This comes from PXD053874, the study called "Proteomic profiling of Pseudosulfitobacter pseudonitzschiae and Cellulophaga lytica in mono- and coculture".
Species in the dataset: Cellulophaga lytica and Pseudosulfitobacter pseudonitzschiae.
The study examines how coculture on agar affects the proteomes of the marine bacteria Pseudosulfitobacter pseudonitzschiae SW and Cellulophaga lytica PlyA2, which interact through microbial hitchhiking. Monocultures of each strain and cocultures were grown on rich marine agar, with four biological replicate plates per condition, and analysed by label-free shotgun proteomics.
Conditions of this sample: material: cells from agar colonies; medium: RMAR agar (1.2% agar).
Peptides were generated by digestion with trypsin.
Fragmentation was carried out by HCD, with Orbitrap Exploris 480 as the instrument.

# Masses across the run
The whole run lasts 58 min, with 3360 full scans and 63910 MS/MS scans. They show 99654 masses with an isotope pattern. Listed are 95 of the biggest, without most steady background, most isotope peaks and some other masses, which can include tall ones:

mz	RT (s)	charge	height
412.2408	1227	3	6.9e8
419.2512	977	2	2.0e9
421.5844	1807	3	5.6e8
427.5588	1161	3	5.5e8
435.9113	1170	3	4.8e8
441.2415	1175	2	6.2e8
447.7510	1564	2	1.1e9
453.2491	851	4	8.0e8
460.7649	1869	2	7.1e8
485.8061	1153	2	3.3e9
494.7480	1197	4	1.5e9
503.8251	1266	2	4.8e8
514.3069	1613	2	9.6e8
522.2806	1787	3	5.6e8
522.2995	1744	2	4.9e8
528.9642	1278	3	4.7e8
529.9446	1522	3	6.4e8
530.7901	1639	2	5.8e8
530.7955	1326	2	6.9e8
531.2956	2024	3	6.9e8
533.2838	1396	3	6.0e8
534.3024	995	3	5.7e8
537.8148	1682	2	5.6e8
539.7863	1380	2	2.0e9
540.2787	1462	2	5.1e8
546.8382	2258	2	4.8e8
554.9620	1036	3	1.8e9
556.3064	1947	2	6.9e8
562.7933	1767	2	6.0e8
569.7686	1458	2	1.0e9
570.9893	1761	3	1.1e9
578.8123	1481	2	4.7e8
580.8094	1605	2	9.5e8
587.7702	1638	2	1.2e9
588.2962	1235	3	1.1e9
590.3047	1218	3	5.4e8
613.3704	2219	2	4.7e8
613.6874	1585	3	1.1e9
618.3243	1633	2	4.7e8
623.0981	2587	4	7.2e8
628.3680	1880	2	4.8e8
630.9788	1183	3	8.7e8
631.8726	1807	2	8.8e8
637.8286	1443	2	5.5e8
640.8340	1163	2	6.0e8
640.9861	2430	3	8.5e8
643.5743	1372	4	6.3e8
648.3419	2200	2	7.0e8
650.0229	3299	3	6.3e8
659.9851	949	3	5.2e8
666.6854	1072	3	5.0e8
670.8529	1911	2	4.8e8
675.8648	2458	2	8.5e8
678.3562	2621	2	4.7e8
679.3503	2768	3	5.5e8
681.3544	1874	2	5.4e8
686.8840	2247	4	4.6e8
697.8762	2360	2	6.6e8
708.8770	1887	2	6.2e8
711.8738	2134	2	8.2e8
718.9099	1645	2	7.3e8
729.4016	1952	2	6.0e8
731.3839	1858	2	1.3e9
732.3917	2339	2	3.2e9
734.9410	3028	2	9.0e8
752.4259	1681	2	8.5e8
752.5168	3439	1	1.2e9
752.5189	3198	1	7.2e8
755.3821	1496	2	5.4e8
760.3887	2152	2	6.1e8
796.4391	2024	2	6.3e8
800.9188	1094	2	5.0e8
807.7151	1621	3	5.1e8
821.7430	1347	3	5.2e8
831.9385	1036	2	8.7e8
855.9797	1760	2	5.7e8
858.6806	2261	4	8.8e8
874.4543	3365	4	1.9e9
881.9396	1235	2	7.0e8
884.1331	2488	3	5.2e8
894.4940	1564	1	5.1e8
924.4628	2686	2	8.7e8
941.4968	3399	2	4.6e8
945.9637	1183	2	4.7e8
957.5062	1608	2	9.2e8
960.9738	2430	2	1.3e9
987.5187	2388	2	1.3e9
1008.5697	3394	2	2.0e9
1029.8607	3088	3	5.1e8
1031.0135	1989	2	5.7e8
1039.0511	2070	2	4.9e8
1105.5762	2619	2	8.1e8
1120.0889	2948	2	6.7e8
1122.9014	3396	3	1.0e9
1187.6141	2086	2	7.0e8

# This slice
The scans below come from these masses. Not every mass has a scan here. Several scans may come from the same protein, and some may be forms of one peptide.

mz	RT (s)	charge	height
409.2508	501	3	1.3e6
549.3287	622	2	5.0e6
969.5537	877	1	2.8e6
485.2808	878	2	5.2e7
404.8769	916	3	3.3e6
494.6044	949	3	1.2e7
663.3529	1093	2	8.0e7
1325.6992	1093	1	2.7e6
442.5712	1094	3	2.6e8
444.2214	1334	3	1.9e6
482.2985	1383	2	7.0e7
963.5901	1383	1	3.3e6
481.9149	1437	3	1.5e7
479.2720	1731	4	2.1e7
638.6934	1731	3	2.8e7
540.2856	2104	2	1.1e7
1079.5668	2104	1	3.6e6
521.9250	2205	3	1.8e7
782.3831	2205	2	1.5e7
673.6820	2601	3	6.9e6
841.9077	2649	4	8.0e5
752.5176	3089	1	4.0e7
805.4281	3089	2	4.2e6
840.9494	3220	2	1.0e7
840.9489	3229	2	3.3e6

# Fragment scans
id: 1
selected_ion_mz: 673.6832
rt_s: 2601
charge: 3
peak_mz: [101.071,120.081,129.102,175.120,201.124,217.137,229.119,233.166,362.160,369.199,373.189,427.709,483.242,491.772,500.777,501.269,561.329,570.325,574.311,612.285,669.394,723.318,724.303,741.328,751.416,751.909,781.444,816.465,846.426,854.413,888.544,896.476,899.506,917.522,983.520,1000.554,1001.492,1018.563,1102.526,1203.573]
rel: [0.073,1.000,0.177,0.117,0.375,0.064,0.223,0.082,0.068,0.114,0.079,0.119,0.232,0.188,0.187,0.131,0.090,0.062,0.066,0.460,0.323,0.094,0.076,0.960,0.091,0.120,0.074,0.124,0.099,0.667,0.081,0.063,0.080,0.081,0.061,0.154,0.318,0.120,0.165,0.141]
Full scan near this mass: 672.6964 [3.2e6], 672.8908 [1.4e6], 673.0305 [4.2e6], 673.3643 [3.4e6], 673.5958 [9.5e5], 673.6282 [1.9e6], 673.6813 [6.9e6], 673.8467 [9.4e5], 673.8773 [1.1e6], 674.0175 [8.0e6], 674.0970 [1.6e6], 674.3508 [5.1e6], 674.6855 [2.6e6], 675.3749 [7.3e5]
Peptide: DIVKNVFTTFLEENGHR (high)
Fragment assignments: 120.081 -> imm F, 175.120 -> y1, 201.124 -> a2, 229.119 -> b2, 362.160 -> y6-H2O 2+, 369.199 -> y3, 427.709 -> y7 2+, 483.242 -> y4, 500.777 -> b9-H2O 2+, 501.269 -> b9-NH3 2+, 570.325 -> b5, 574.311 -> b10-H2O 2+, 612.285 -> y5, 669.394 -> b6, 723.318 -> y6-H2O, 724.303 -> y6-NH3, 741.328 -> y6, 816.465 -> b7, 846.426 -> y14 2+, 854.413 -> y7, 899.506 -> b8-H2O, 917.522 -> b8, 1000.554 -> b9-H2O, 1001.492 -> y8, 1018.563 -> b9, 1102.526 -> y9, 1203.573 -> y10

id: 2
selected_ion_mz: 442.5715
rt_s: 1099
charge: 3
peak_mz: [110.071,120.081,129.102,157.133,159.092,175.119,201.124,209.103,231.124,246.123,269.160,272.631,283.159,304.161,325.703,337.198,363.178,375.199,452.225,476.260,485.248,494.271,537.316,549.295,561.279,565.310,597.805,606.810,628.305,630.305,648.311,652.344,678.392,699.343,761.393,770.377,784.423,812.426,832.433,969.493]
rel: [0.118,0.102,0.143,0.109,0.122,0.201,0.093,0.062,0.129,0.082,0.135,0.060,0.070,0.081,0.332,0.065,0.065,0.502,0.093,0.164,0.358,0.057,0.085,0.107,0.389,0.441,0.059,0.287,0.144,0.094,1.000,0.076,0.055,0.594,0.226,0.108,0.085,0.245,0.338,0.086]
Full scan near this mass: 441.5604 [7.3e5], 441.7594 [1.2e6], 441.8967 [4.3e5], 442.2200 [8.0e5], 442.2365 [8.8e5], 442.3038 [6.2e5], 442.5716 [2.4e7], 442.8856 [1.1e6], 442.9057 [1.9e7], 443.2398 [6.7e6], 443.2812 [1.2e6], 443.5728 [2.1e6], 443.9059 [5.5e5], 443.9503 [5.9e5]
Peptide: LDKHAISWAER (high)
Fragment assignments: 110.071 -> imm H, 159.092 -> imm W, 175.119 -> y1, 201.124 -> a2, 209.103 -> internal HA, 272.631 -> y4-NH3 2+, 283.159 -> b5 2+, 304.161 -> y2, 337.198 -> internal KHA, 375.199 -> y3, 452.225 -> internal DKHA, 476.260 -> b8 2+, 485.248 -> y8 2+, 494.271 -> b4, 537.316 -> a5, 549.295 -> y9 2+, 561.279 -> y4, 565.310 -> b5, 597.805 -> y10-H2O 2+, 606.810 -> y10 2+, 630.305 -> y5-H2O, 648.311 -> y5, 678.392 -> b6, 761.393 -> y6, 832.433 -> y7, 969.493 -> y8

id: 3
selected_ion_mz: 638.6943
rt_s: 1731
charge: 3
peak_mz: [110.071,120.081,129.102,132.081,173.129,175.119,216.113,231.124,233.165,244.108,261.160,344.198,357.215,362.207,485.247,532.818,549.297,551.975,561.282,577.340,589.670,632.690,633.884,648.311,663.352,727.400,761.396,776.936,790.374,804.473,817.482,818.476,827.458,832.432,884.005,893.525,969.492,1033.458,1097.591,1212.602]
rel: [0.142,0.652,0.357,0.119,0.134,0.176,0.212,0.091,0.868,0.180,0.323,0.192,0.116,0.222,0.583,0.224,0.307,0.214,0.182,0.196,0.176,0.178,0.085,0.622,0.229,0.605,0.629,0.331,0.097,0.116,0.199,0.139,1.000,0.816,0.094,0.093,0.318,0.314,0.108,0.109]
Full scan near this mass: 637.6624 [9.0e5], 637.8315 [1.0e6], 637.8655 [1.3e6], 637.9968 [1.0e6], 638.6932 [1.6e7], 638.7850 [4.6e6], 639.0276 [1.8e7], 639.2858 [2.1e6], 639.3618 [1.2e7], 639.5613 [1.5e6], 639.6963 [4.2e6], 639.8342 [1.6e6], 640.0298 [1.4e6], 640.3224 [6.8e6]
Compared with scan 2, this peptide measures about 588.37 Da heavier. Recurring here: that scan's y1, y4, y5, y6, y7, y8, y8 2+ and y9 2+. Moved by the same mass, divided by the ion's charge: scan 2's b5 2+ to 577.340 (b10 2+ here).
Peptide: FLTVKLDKHAISWAER (high)
Fragment assignments: 110.071 -> imm H, 120.081 -> imm F, 175.119 -> y1, 233.165 -> a2, 261.160 -> b2, 344.198 -> b3-H2O, 357.215 -> internal KLD, 362.207 -> b3, 485.247 -> y8 2+, 532.818 -> b9-H2O 2+, 549.297 -> y9 2+, 551.975 -> y14 3+, 561.282 -> y4, 577.340 -> b10 2+, 589.670 -> y15 3+, 632.690 -> p-H2O 3+, 633.884 -> b11 2+, 648.311 -> y5, 663.352 -> y11 2+, 727.400 -> y12 2+, 761.396 -> y6, 776.936 -> y13 2+, 817.482 -> b7, 827.458 -> y14 2+, 832.432 -> y7, 884.005 -> y15 2+, 969.492 -> y8, 1097.591 -> y9

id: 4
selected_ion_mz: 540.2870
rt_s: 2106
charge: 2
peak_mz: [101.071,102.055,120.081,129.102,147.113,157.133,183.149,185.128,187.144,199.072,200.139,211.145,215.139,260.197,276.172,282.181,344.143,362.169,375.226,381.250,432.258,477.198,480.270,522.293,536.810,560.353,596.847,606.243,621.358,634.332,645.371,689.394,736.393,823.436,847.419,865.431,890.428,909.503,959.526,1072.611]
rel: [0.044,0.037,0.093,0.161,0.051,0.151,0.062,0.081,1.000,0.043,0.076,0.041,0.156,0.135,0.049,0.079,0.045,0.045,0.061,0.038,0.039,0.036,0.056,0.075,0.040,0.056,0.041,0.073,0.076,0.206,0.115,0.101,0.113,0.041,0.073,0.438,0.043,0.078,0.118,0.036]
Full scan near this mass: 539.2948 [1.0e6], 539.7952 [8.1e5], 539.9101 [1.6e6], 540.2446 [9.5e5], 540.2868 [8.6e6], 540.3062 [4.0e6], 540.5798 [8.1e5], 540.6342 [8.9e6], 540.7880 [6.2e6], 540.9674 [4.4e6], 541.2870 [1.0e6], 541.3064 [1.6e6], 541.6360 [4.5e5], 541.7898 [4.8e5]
Peptide: TIEDVFDIK (high)
Fragment assignments: 102.055 -> imm E, 120.081 -> imm F, 129.102 -> y1-H2O, 147.113 -> y1, 187.144 -> a2, 215.139 -> b2, 260.197 -> y2, 344.143 -> internal EDV, 362.169 -> internal DVF, 375.226 -> y3, 477.198 -> internal DVFD, 522.293 -> y4, 621.358 -> y5, 736.393 -> y6, 847.419 -> y7-H2O, 865.431 -> y7

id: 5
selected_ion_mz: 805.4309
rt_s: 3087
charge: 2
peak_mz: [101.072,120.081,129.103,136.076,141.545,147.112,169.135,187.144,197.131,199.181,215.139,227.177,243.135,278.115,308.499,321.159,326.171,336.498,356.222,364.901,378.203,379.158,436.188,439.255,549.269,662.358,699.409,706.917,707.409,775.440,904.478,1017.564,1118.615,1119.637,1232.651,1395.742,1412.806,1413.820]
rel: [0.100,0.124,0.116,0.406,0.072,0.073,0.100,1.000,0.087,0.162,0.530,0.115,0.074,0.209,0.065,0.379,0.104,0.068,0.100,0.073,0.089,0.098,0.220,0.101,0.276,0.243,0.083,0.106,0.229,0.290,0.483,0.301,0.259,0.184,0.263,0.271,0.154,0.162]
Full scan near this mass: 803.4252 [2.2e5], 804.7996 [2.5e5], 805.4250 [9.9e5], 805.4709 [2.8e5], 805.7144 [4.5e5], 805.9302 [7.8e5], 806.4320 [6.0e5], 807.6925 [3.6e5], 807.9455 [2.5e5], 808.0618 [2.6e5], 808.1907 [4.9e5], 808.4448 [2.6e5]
Peptide: TLYNTIELLLDC[+71.0371]K (fairly high)
Fragment assignments: 129.103 -> y1-H2O, 136.076 -> imm Y, 147.112 -> y1, 187.144 -> a2, 197.131 -> b2-H2O, 199.181 -> internal LL-CO, 215.139 -> b2, 227.177 -> internal LL, 243.135 -> internal IE, 278.115 -> internal YN, 321.159 -> y2, 378.203 -> b3, 436.188 -> y3, 549.269 -> y4, 662.358 -> y5, 775.440 -> y6, 904.478 -> y7, 1017.564 -> y8, 1118.615 -> y9, 1232.651 -> y10, 1395.742 -> y11

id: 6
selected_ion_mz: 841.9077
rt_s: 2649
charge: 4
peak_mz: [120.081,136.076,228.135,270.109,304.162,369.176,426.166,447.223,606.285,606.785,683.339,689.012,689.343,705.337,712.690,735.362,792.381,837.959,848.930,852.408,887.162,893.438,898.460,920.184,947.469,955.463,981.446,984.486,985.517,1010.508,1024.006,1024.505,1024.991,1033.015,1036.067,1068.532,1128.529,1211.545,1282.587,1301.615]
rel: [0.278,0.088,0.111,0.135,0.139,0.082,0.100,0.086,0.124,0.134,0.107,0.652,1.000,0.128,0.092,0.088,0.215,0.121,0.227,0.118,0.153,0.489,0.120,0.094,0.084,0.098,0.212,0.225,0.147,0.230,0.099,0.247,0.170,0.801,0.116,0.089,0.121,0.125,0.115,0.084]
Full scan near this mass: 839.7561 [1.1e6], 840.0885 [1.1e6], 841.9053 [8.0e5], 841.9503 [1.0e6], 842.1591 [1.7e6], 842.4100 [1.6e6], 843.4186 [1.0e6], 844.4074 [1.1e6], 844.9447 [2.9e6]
Peptide: SGFYHLFEFTAPGDVINGYELEFRRDER (fairly high)
Fragment assignments: 120.081 -> imm F, 136.076 -> imm Y, 228.135 -> internal IN, 270.109 -> internal PGD, 304.162 -> y2, 369.176 -> internal PGDV, 606.285 -> b10-H2O 2+, 606.785 -> b10-H2O 2+ 13C, 689.012 -> y17 3+, 689.343 -> y17 3+ 13C, 705.337 -> b6, 712.690 -> y18 3+, 735.362 -> y11 2+, 792.381 -> y12 2+, 848.930 -> y13 2+, 852.408 -> b7, 898.460 -> y14 2+, 947.469 -> y15-NH3 2+, 981.446 -> b8, 984.486 -> y16 2+, 1024.006 -> y17-H2O 2+, 1024.505 -> y17-NH3 2+, 1033.015 -> y17 2+, 1068.532 -> y18 2+, 1128.529 -> b9, 1282.587 -> b11-H2O

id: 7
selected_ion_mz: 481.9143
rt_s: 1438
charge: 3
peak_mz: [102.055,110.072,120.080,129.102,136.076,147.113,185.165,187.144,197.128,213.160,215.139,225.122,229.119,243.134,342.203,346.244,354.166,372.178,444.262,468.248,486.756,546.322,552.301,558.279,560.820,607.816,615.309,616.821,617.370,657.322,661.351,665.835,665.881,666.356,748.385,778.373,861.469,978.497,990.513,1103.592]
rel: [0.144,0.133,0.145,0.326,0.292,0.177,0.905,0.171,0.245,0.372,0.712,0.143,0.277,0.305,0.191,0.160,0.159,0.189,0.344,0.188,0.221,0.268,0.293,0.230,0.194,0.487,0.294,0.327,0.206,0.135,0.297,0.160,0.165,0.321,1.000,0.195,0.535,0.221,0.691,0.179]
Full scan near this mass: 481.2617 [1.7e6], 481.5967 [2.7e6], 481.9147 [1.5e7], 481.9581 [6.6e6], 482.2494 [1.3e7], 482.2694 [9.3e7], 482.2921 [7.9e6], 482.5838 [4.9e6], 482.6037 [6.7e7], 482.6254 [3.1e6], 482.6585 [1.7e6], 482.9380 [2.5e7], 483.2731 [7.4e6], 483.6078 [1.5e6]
Peptide: ITNHSLYFYGTK (high)
Fragment assignments: 110.072 -> imm H, 120.080 -> imm F, 129.102 -> y1-H2O, 136.076 -> imm Y, 147.113 -> y1, 187.144 -> a2, 197.128 -> b2-H2O, 215.139 -> b2, 468.248 -> y4, 558.279 -> y9 2+, 615.309 -> y5, 657.322 -> y11-NH3 2+, 665.835 -> y11 2+, 666.356 -> b6, 778.373 -> y6, 978.497 -> y8

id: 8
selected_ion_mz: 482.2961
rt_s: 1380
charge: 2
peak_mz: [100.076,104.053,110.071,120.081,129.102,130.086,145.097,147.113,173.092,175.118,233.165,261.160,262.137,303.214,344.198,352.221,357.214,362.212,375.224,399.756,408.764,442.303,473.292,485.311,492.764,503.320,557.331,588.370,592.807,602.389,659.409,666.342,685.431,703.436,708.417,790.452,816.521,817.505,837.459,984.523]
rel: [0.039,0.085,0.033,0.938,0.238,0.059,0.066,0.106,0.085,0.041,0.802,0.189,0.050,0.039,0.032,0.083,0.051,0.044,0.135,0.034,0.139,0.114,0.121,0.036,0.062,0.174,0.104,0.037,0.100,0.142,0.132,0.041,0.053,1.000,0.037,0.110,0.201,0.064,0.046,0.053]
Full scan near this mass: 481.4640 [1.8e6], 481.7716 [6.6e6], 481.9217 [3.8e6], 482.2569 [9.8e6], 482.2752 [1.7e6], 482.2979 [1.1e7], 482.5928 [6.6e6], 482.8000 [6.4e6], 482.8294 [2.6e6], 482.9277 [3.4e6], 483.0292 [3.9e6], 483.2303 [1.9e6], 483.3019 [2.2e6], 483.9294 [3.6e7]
Against scan 3, the neutral mass is about 950.48 Da lighter. Shared peaks include scan 3's b2 and b3. Moved by the same mass, divided by the ion's charge: scan 3's y14 2+ to 352.221 (y6 2+ here), y15 2+ to 408.764 (y7 2+ here).
Peptide: FLTVKLDK (fairly high)
Fragment assignments: 120.081 -> imm F, 129.102 -> y1-H2O, 130.086 -> y1-NH3, 147.113 -> y1, 233.165 -> a2, 261.160 -> b2, 262.137 -> y2, 344.198 -> b3-H2O, 352.221 -> y6 2+, 357.214 -> y3-H2O, 362.212 -> b3, 375.224 -> y3, 399.756 -> y7-H2O 2+, 408.764 -> y7 2+, 442.303 -> internal LTVK, 473.292 -> p-H2O 2+, 485.311 -> y4-H2O, 503.320 -> y4, 602.389 -> y5, 685.431 -> b6-NH3, 703.436 -> y6, 816.521 -> y7

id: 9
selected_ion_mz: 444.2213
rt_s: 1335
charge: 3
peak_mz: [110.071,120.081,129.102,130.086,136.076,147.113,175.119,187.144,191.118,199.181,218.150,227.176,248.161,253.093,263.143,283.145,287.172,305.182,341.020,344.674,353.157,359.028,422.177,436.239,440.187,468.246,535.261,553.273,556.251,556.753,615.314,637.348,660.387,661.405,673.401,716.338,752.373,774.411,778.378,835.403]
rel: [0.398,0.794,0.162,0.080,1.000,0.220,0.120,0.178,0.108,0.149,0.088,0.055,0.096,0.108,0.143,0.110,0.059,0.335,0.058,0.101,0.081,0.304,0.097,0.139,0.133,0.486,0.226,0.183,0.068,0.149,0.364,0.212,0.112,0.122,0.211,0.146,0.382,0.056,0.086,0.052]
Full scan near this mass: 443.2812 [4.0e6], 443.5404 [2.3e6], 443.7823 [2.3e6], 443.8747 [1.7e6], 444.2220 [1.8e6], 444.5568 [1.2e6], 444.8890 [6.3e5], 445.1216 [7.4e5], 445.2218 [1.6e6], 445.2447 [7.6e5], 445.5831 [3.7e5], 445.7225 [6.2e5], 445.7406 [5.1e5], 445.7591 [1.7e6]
Relative to scan 7, the neutral mass is about 113.08 Da lighter. The peaks in common include scan 7's y1, y4, y5 and y6. Moved by the same mass: that scan's b6 to 553.273 (b5 here).
Peptide: TNHSLYFYGTK (high)
Fragment assignments: 110.071 -> imm H, 120.081 -> imm F, 129.102 -> y1-H2O, 130.086 -> y1-NH3, 136.076 -> imm Y, 147.113 -> y1, 248.161 -> y2, 287.172 -> y3-H2O, 305.182 -> y3, 353.157 -> b3, 422.177 -> b4-H2O, 440.187 -> b4, 468.246 -> y4, 535.261 -> b5-H2O, 553.273 -> b5, 615.314 -> y5, 716.338 -> b6, 778.378 -> y6

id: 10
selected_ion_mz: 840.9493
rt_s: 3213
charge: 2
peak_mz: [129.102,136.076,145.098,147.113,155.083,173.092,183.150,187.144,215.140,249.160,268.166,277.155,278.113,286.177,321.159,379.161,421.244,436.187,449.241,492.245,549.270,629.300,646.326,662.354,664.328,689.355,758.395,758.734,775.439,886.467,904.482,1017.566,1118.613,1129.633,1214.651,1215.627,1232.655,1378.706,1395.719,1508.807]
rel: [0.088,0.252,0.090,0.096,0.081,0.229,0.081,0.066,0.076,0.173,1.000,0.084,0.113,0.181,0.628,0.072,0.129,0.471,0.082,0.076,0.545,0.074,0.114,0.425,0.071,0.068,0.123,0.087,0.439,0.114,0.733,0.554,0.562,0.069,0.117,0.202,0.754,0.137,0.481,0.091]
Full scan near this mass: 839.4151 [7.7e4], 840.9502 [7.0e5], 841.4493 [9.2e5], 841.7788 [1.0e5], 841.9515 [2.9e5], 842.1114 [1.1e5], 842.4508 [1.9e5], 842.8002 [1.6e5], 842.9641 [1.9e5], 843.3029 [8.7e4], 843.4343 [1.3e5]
Against scan 5, this peptide measures about 71.04 Da heavier. Recurring here: scan 5's y4, y5, y6, y7, y8, y9, y10 and y11. Shifted by that mass: scan 5's b2 to 286.177 (b3 here), b3 to 449.241 (b4 here).
Peptide: ATLYNTIELLLDC[+71.0371]K (fairly high)
Fragment assignments: 129.102 -> y1-H2O, 136.076 -> imm Y, 145.098 -> a2, 147.113 -> y1, 155.083 -> b2-H2O, 173.092 -> b2, 187.144 -> internal TL-CO, 215.140 -> internal TL, 249.160 -> internal LY-CO, 268.166 -> b3-H2O, 277.155 -> internal LY, 278.113 -> internal YN, 286.177 -> b3, 321.159 -> y2, 379.161 -> internal YNT, 421.244 -> a4, 436.187 -> y3, 449.241 -> b4, 492.245 -> internal TLYN, 549.270 -> y4, 646.326 -> b6-H2O, 662.354 -> y5, 664.328 -> b6, 689.355 -> y11-H2O 2+, 775.439 -> y6, 886.467 -> y7-H2O, 904.482 -> y7, 1017.566 -> y8, 1118.613 -> y9, 1214.651 -> y10-H2O, 1215.627 -> y10-NH3, 1232.655 -> y10, 1378.706 -> y11-NH3, 1395.719 -> y11, 1508.807 -> y12

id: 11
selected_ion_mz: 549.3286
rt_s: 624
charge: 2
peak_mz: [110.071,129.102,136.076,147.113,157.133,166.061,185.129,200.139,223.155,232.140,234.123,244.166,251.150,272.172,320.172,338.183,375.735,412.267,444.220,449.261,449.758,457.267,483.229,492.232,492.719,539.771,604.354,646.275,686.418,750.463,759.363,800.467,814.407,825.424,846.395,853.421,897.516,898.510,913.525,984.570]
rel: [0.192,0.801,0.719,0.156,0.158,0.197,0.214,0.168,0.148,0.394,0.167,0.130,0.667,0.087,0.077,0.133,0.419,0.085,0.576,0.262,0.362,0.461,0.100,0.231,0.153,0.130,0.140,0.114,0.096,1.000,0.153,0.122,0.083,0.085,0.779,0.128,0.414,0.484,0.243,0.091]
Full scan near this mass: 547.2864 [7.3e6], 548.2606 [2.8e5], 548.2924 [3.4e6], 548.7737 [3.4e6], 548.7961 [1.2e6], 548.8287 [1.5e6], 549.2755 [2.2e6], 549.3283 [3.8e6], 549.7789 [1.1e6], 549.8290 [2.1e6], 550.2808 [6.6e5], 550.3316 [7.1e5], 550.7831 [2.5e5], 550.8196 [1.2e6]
Peptide: LAYPIQHKK (high)
Fragment assignments: 110.071 -> imm H, 129.102 -> y1-H2O, 136.076 -> imm Y, 147.113 -> y1, 157.133 -> a2, 185.129 -> b2, 375.735 -> y6 2+, 412.267 -> y3, 457.267 -> y7 2+, 604.354 -> internal PIQHK, 750.463 -> y6, 913.525 -> y7, 984.570 -> y8
Further peaks fit a co-eluting peptide: LHSISDPDGR (2+, m/z 548.77): 232.140 -> y2, 251.150 -> b2, 338.183 -> b3, 444.220 -> y4, 646.275 -> y6, 759.363 -> y7, 846.395 -> y8

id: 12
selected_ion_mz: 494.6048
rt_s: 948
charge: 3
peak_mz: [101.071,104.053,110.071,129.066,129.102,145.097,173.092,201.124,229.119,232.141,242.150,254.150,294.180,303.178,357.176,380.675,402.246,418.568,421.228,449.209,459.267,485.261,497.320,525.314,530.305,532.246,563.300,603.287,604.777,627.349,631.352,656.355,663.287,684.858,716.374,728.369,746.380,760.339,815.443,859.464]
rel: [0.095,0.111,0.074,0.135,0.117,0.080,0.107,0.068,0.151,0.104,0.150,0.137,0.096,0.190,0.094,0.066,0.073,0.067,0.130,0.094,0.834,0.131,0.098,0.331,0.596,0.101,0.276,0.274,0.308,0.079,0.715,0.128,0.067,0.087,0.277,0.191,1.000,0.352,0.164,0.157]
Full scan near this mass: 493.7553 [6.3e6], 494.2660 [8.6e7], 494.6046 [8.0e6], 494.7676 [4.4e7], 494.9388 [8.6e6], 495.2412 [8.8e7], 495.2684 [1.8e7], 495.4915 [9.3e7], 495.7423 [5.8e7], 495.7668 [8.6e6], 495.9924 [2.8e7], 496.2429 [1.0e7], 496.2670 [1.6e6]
Against scan 2, the neutral mass is about 156.10 Da heavier. Moved by the same mass, divided by the ion's charge: that scan's y8 2+ to 563.300 (y9 2+ here), y9 2+ to 627.349 (y10 2+ here), y10 2+ to 684.858 (y11 2+ here).
Peptide: LDKHAISWAERR (medium)
Fragment assignments: 110.071 -> imm H, 201.124 -> a2, 229.119 -> b2, 418.568 -> y10 3+, 563.300 -> y9 2+, 627.349 -> y10 2+, 684.858 -> y11 2+
Further peaks fit a co-eluting peptide: GALDTAGVAGR (2+, m/z 494.27): 129.066 -> b2, 232.141 -> y2, 242.150 -> b3, 303.178 -> y3, 357.176 -> b4, 402.246 -> y4, 459.267 -> y5, 530.305 -> y6, 631.352 -> y7, 746.380 -> y8, 859.464 -> y9

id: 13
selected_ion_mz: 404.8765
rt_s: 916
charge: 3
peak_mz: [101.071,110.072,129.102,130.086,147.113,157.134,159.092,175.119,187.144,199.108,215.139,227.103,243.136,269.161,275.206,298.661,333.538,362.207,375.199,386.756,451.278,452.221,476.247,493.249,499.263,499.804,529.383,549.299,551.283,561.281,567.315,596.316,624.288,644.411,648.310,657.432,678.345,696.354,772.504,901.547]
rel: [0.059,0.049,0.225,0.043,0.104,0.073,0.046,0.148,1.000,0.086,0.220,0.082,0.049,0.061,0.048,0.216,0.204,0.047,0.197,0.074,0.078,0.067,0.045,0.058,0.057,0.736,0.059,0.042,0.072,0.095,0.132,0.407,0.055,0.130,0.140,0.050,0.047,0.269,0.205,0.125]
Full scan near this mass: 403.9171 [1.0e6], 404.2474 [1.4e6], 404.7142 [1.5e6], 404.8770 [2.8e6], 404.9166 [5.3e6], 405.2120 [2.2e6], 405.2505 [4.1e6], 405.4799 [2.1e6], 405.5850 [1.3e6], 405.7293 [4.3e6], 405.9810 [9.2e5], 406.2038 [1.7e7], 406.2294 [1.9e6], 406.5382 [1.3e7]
Against scan 2, this peptide measures about 113.08 Da lighter. The peaks in common include that scan's y1, y3, y4, y5 and y9 2+. Shifted by that mass: scan 2's b5 to 452.221 (b4 here).
Peptide: DKHAISWAER (high)
Fragment assignments: 110.072 -> imm H, 159.092 -> imm W, 175.119 -> y1, 227.103 -> b2-NH3, 375.199 -> y3, 452.221 -> b4, 476.247 -> y8-H2O 2+, 549.299 -> y9 2+, 561.281 -> y4, 648.310 -> y5

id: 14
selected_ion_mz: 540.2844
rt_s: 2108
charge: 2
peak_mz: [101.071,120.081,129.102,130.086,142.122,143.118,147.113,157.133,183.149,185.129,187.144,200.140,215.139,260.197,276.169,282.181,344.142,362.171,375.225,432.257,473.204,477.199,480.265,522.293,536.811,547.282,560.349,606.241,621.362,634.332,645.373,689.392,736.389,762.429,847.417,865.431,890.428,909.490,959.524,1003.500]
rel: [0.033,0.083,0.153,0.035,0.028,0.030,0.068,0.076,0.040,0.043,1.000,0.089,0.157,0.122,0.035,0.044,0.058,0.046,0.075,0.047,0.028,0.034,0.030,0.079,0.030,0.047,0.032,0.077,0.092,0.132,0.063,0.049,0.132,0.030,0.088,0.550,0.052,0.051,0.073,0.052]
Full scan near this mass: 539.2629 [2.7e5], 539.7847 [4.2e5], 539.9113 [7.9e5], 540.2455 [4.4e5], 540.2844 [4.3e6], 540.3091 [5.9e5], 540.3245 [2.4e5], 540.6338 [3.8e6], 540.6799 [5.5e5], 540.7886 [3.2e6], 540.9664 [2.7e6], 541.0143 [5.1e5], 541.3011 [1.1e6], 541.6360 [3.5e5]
Same precursor as scan 4 and at about the same time. The peaks in common include that scan's b2, y1, y2, y3, y4, y5, y6 and y7.
Peptide: TIEDVFDIK (high)
Fragment assignments: 120.081 -> imm F, 129.102 -> y1-H2O, 130.086 -> y1-NH3, 147.113 -> y1, 187.144 -> a2, 215.139 -> b2, 260.197 -> y2, 362.171 -> internal DVF, 375.225 -> y3, 477.199 -> internal DVFD, 522.293 -> y4, 621.362 -> y5, 736.389 -> y6, 847.417 -> y7-H2O, 865.431 -> y7
Further peaks fit a co-eluting peptide: NIIFKIDDIDGISR (3+, m/z 540.30): 432.257 -> y4, 547.282 -> y5, 890.428 -> y8, 959.524 -> b8, 1003.500 -> y9

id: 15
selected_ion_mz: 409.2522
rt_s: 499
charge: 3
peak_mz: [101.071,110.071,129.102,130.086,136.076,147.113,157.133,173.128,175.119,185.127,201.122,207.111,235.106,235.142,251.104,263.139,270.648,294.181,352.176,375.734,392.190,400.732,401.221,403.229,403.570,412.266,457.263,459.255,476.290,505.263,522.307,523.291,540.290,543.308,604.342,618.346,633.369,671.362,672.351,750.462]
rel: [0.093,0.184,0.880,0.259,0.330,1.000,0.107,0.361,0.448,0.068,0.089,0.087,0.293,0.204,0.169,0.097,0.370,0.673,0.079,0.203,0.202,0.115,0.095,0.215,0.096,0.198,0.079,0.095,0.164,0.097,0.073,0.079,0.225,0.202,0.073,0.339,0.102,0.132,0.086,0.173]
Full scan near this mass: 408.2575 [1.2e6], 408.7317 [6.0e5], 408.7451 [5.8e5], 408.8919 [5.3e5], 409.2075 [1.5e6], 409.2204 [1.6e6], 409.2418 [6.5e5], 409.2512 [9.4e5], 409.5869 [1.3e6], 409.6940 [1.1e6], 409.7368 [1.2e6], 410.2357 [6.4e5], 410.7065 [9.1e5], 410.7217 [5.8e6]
Relative to scan 11, the neutral mass is about 128.09 Da heavier. Recurring here: scan 11's y1, y3, y6, y6 2+ and y7 2+.
Peptide: KLAYPIQHKK (fairly high)
Fragment assignments: 101.071 -> imm Q, 110.071 -> imm H, 129.102 -> y1-H2O, 130.086 -> y1-NH3, 136.076 -> imm Y, 147.113 -> y1, 375.734 -> y6 2+, 412.266 -> y3, 457.263 -> y7 2+, 476.290 -> b4, 750.462 -> y6

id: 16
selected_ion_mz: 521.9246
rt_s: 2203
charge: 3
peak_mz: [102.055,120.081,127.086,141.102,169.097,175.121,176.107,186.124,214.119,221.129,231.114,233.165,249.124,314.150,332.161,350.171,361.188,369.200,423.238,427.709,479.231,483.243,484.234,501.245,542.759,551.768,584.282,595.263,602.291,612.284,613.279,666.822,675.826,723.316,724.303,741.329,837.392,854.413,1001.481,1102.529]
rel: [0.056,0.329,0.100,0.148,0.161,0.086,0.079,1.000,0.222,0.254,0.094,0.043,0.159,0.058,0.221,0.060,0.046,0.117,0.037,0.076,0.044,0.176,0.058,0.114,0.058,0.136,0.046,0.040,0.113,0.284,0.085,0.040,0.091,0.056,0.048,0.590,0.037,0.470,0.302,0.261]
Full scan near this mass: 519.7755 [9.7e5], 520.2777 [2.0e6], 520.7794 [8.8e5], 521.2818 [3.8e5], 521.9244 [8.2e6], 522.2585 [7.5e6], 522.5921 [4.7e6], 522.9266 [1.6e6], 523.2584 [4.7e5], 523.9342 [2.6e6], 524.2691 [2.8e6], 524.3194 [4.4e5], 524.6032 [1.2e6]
Relative to scan 1, the neutral mass is about 455.28 Da lighter. Shared peaks include that scan's y3, y4, y5, y6, y7, y7 2+, y8 and y9. Moved by the same mass: that scan's b6 to 214.119 (b2 here), b7 to 361.188 (b3 here).
Peptide: NVFTTFLEENGHR (high)
Fragment assignments: 102.055 -> imm E, 120.081 -> imm F, 175.121 -> y1, 186.124 -> a2, 214.119 -> b2, 221.129 -> internal FT-CO, 231.114 -> internal FT-H2O, 249.124 -> internal FT, 332.161 -> internal FTT-H2O, 350.171 -> internal FTT, 361.188 -> b3, 369.200 -> y3, 427.709 -> y7 2+, 483.243 -> y4, 501.245 -> y8 2+, 542.759 -> y9-H2O 2+, 551.768 -> y9 2+, 595.263 -> y5-NH3, 602.291 -> y10 2+, 612.284 -> y5, 666.822 -> y11-H2O 2+, 675.826 -> y11 2+, 723.316 -> y6-H2O, 724.303 -> y6-NH3, 741.329 -> y6, 837.392 -> y7-NH3, 854.413 -> y7, 1001.481 -> y8, 1102.529 -> y9

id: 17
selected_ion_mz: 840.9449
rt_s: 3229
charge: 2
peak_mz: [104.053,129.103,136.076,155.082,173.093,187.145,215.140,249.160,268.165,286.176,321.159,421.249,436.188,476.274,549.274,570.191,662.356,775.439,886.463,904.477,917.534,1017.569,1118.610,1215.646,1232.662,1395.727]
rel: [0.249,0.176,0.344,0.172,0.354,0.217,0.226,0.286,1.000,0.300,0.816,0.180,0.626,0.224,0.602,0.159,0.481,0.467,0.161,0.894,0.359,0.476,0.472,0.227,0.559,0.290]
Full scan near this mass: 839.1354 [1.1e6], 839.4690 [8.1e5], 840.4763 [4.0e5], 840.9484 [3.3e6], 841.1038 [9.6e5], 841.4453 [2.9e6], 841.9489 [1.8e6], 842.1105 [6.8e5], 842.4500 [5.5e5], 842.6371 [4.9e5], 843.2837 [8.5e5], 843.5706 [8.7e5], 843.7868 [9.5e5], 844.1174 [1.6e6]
Same precursor as scan 10 and at about the same time. Shared peaks include scan 10's y4, y5, y6, y7, y8, y9, y10 and y11.
Peptide: ATLYNTIELLLDC[+71.0371]K (fairly high)
Fragment assignments: 129.103 -> y1-H2O, 136.076 -> imm Y, 155.082 -> b2-H2O, 173.093 -> b2, 187.145 -> internal TL-CO, 215.140 -> internal TL, 268.165 -> b3-H2O, 286.176 -> b3, 321.159 -> y2, 436.188 -> y3, 549.274 -> y4, 662.356 -> y5, 775.439 -> y6, 886.463 -> y7-H2O, 904.477 -> y7, 1017.569 -> y8, 1118.610 -> y9, 1215.646 -> y10-NH3, 1232.662 -> y10, 1395.727 -> y11

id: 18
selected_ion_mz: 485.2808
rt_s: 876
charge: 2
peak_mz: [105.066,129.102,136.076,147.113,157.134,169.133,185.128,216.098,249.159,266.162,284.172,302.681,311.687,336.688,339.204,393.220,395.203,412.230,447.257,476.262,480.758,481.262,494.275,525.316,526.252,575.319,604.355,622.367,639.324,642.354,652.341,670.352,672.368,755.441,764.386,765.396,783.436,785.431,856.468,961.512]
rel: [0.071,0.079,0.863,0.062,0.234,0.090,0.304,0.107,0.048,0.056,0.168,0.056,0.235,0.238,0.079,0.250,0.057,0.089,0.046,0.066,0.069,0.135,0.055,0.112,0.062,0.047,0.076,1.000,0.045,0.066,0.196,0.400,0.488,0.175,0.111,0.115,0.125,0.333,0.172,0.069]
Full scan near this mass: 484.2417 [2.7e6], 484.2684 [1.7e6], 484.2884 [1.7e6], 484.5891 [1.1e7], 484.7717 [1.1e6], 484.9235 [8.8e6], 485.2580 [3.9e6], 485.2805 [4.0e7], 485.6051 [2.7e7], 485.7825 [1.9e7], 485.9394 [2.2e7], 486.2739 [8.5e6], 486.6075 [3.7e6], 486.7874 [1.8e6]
Against scan 11, this peptide measures about 128.10 Da lighter. Recurring here: scan 11's b2 and y1. Moved by the same mass, divided by the ion's charge: that scan's y3 to 284.172 (y2 here), y6 to 622.367 (y5 here), y6 2+ to 311.687 (y5 2+ here), y7 to 785.431 (y6 here), y7 2+ to 393.220 (y6 2+ here).
Peptide: LAYPIQHK (high)
Fragment assignments: 129.102 -> y1-H2O, 136.076 -> imm Y, 147.113 -> y1, 157.134 -> a2, 185.128 -> b2, 266.162 -> y2-H2O, 284.172 -> y2, 311.687 -> y5 2+, 339.204 -> internal PIQ, 393.220 -> y6 2+, 395.203 -> y3-NH3, 412.230 -> y3, 476.262 -> internal PIQH, 525.316 -> y4, 622.367 -> y5, 785.431 -> y6, 856.468 -> y7
Further peaks fit a co-eluting peptide: SRELPSLPQDGKK (3+, m/z 485.60): 447.257 -> y4, 575.319 -> y5, 670.352 -> b6, 672.368 -> y6, 783.436 -> b7

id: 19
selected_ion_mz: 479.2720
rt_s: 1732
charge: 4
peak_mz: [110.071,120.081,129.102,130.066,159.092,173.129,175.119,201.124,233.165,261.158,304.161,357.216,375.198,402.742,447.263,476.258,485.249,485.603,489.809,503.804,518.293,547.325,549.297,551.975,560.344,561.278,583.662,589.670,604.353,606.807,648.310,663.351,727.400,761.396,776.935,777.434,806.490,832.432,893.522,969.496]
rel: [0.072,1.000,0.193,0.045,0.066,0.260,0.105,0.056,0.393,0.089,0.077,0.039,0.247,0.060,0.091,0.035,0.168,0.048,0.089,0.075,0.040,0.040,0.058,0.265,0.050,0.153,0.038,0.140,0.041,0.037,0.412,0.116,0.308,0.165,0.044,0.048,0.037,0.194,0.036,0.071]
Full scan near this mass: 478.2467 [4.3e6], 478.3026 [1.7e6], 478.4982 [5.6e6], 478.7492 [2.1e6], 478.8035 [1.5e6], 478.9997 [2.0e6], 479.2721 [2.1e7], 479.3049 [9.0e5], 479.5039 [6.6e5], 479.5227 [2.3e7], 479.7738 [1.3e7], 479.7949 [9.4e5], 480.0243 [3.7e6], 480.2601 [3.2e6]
The same neutral mass as scan 3, in a different charge state and at about the same time. The peaks in common include scan 3's y8, y8 2+, y9 2+, y11 2+, y12 2+, y13 2+, y14 3+ and y15 3+.
Peptide: FLTVKLDKHAISWAER (high)
Fragment assignments: 110.071 -> imm H, 120.081 -> imm F, 159.092 -> imm W, 173.129 -> internal TV-CO, 175.119 -> y1, 201.124 -> internal TV, 233.165 -> a2, 261.158 -> b2, 304.161 -> y2, 357.216 -> internal KLD, 375.198 -> y3, 485.249 -> y8 2+, 518.293 -> y13 3+, 549.297 -> y9 2+, 551.975 -> y14 3+, 561.278 -> y4, 589.670 -> y15 3+, 606.807 -> y10 2+, 648.310 -> y5, 663.351 -> y11 2+, 727.400 -> y12 2+, 761.396 -> y6, 776.935 -> y13 2+, 777.434 -> y13 2+ 13C, 832.432 -> y7, 969.496 -> y8

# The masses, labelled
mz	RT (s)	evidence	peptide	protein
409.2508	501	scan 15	KLAYPIQHKK	rpsF
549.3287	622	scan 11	LAYPIQHKK	rpsF
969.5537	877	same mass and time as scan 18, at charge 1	LAYPIQHK	rpsF
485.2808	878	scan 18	LAYPIQHK	rpsF
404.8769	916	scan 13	DKHAISWAER	rpsF
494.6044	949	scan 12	LDKHAISWAERR (uncertain)	rpsF, if the peptide is right
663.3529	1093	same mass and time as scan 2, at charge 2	LDKHAISWAER	rpsF
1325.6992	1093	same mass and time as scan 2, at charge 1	LDKHAISWAER	rpsF
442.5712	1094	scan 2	LDKHAISWAER	rpsF
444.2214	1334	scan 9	TNHSLYFYGTK	Ferric uptake regulation protein (F0RH75)
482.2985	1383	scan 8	FLTVKLDK	rpsF
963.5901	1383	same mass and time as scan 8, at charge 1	FLTVKLDK	rpsF
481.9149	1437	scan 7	ITNHSLYFYGTK	Ferric uptake regulation protein (F0RH75)
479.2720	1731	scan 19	FLTVKLDKHAISWAER	rpsF
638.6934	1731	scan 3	FLTVKLDKHAISWAER	rpsF
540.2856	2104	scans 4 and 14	TIEDVFDIK	Ferric uptake regulation protein (F0RH75)
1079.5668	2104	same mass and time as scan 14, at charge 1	TIEDVFDIK	Ferric uptake regulation protein (F0RH75)
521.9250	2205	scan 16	NVFTTFLEENGHR	Ferric uptake regulation protein (F0RH75)
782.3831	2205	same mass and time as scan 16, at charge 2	NVFTTFLEENGHR	Ferric uptake regulation protein (F0RH75)
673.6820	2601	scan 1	DIVKNVFTTFLEENGHR	Ferric uptake regulation protein (F0RH75)
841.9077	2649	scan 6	SGFYHLFEFTAPGDVINGYELEFRRDER	rpsF
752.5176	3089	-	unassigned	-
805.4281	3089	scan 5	TLYNTIELLLDC[+71.0371]K	Ferric uptake regulation protein (F0RH75)
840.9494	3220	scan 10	ATLYNTIELLLDC[+71.0371]K	Ferric uptake regulation protein (F0RH75)
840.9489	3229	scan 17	ATLYNTIELLLDC[+71.0371]K	Ferric uptake regulation protein (F0RH75)

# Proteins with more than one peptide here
- Scans 1, 4, 5, 7, 9, 10, 14, 16 and 17: 7 peptides of Ferric uptake regulation protein (Celly_0278, F0RH75). These scans cover residues 8-24, 62-75 and 123-143 of its 149 residues.
- Scans 2, 3, 6, 8, 11, 13, 15, 18 and 19: 8 peptides of Small ribosomal subunit protein bS6 (rpsF, F0RHN7). These scans cover residues 47-84 and 88-103 of its 112 residues. Scan 12 may belong here too.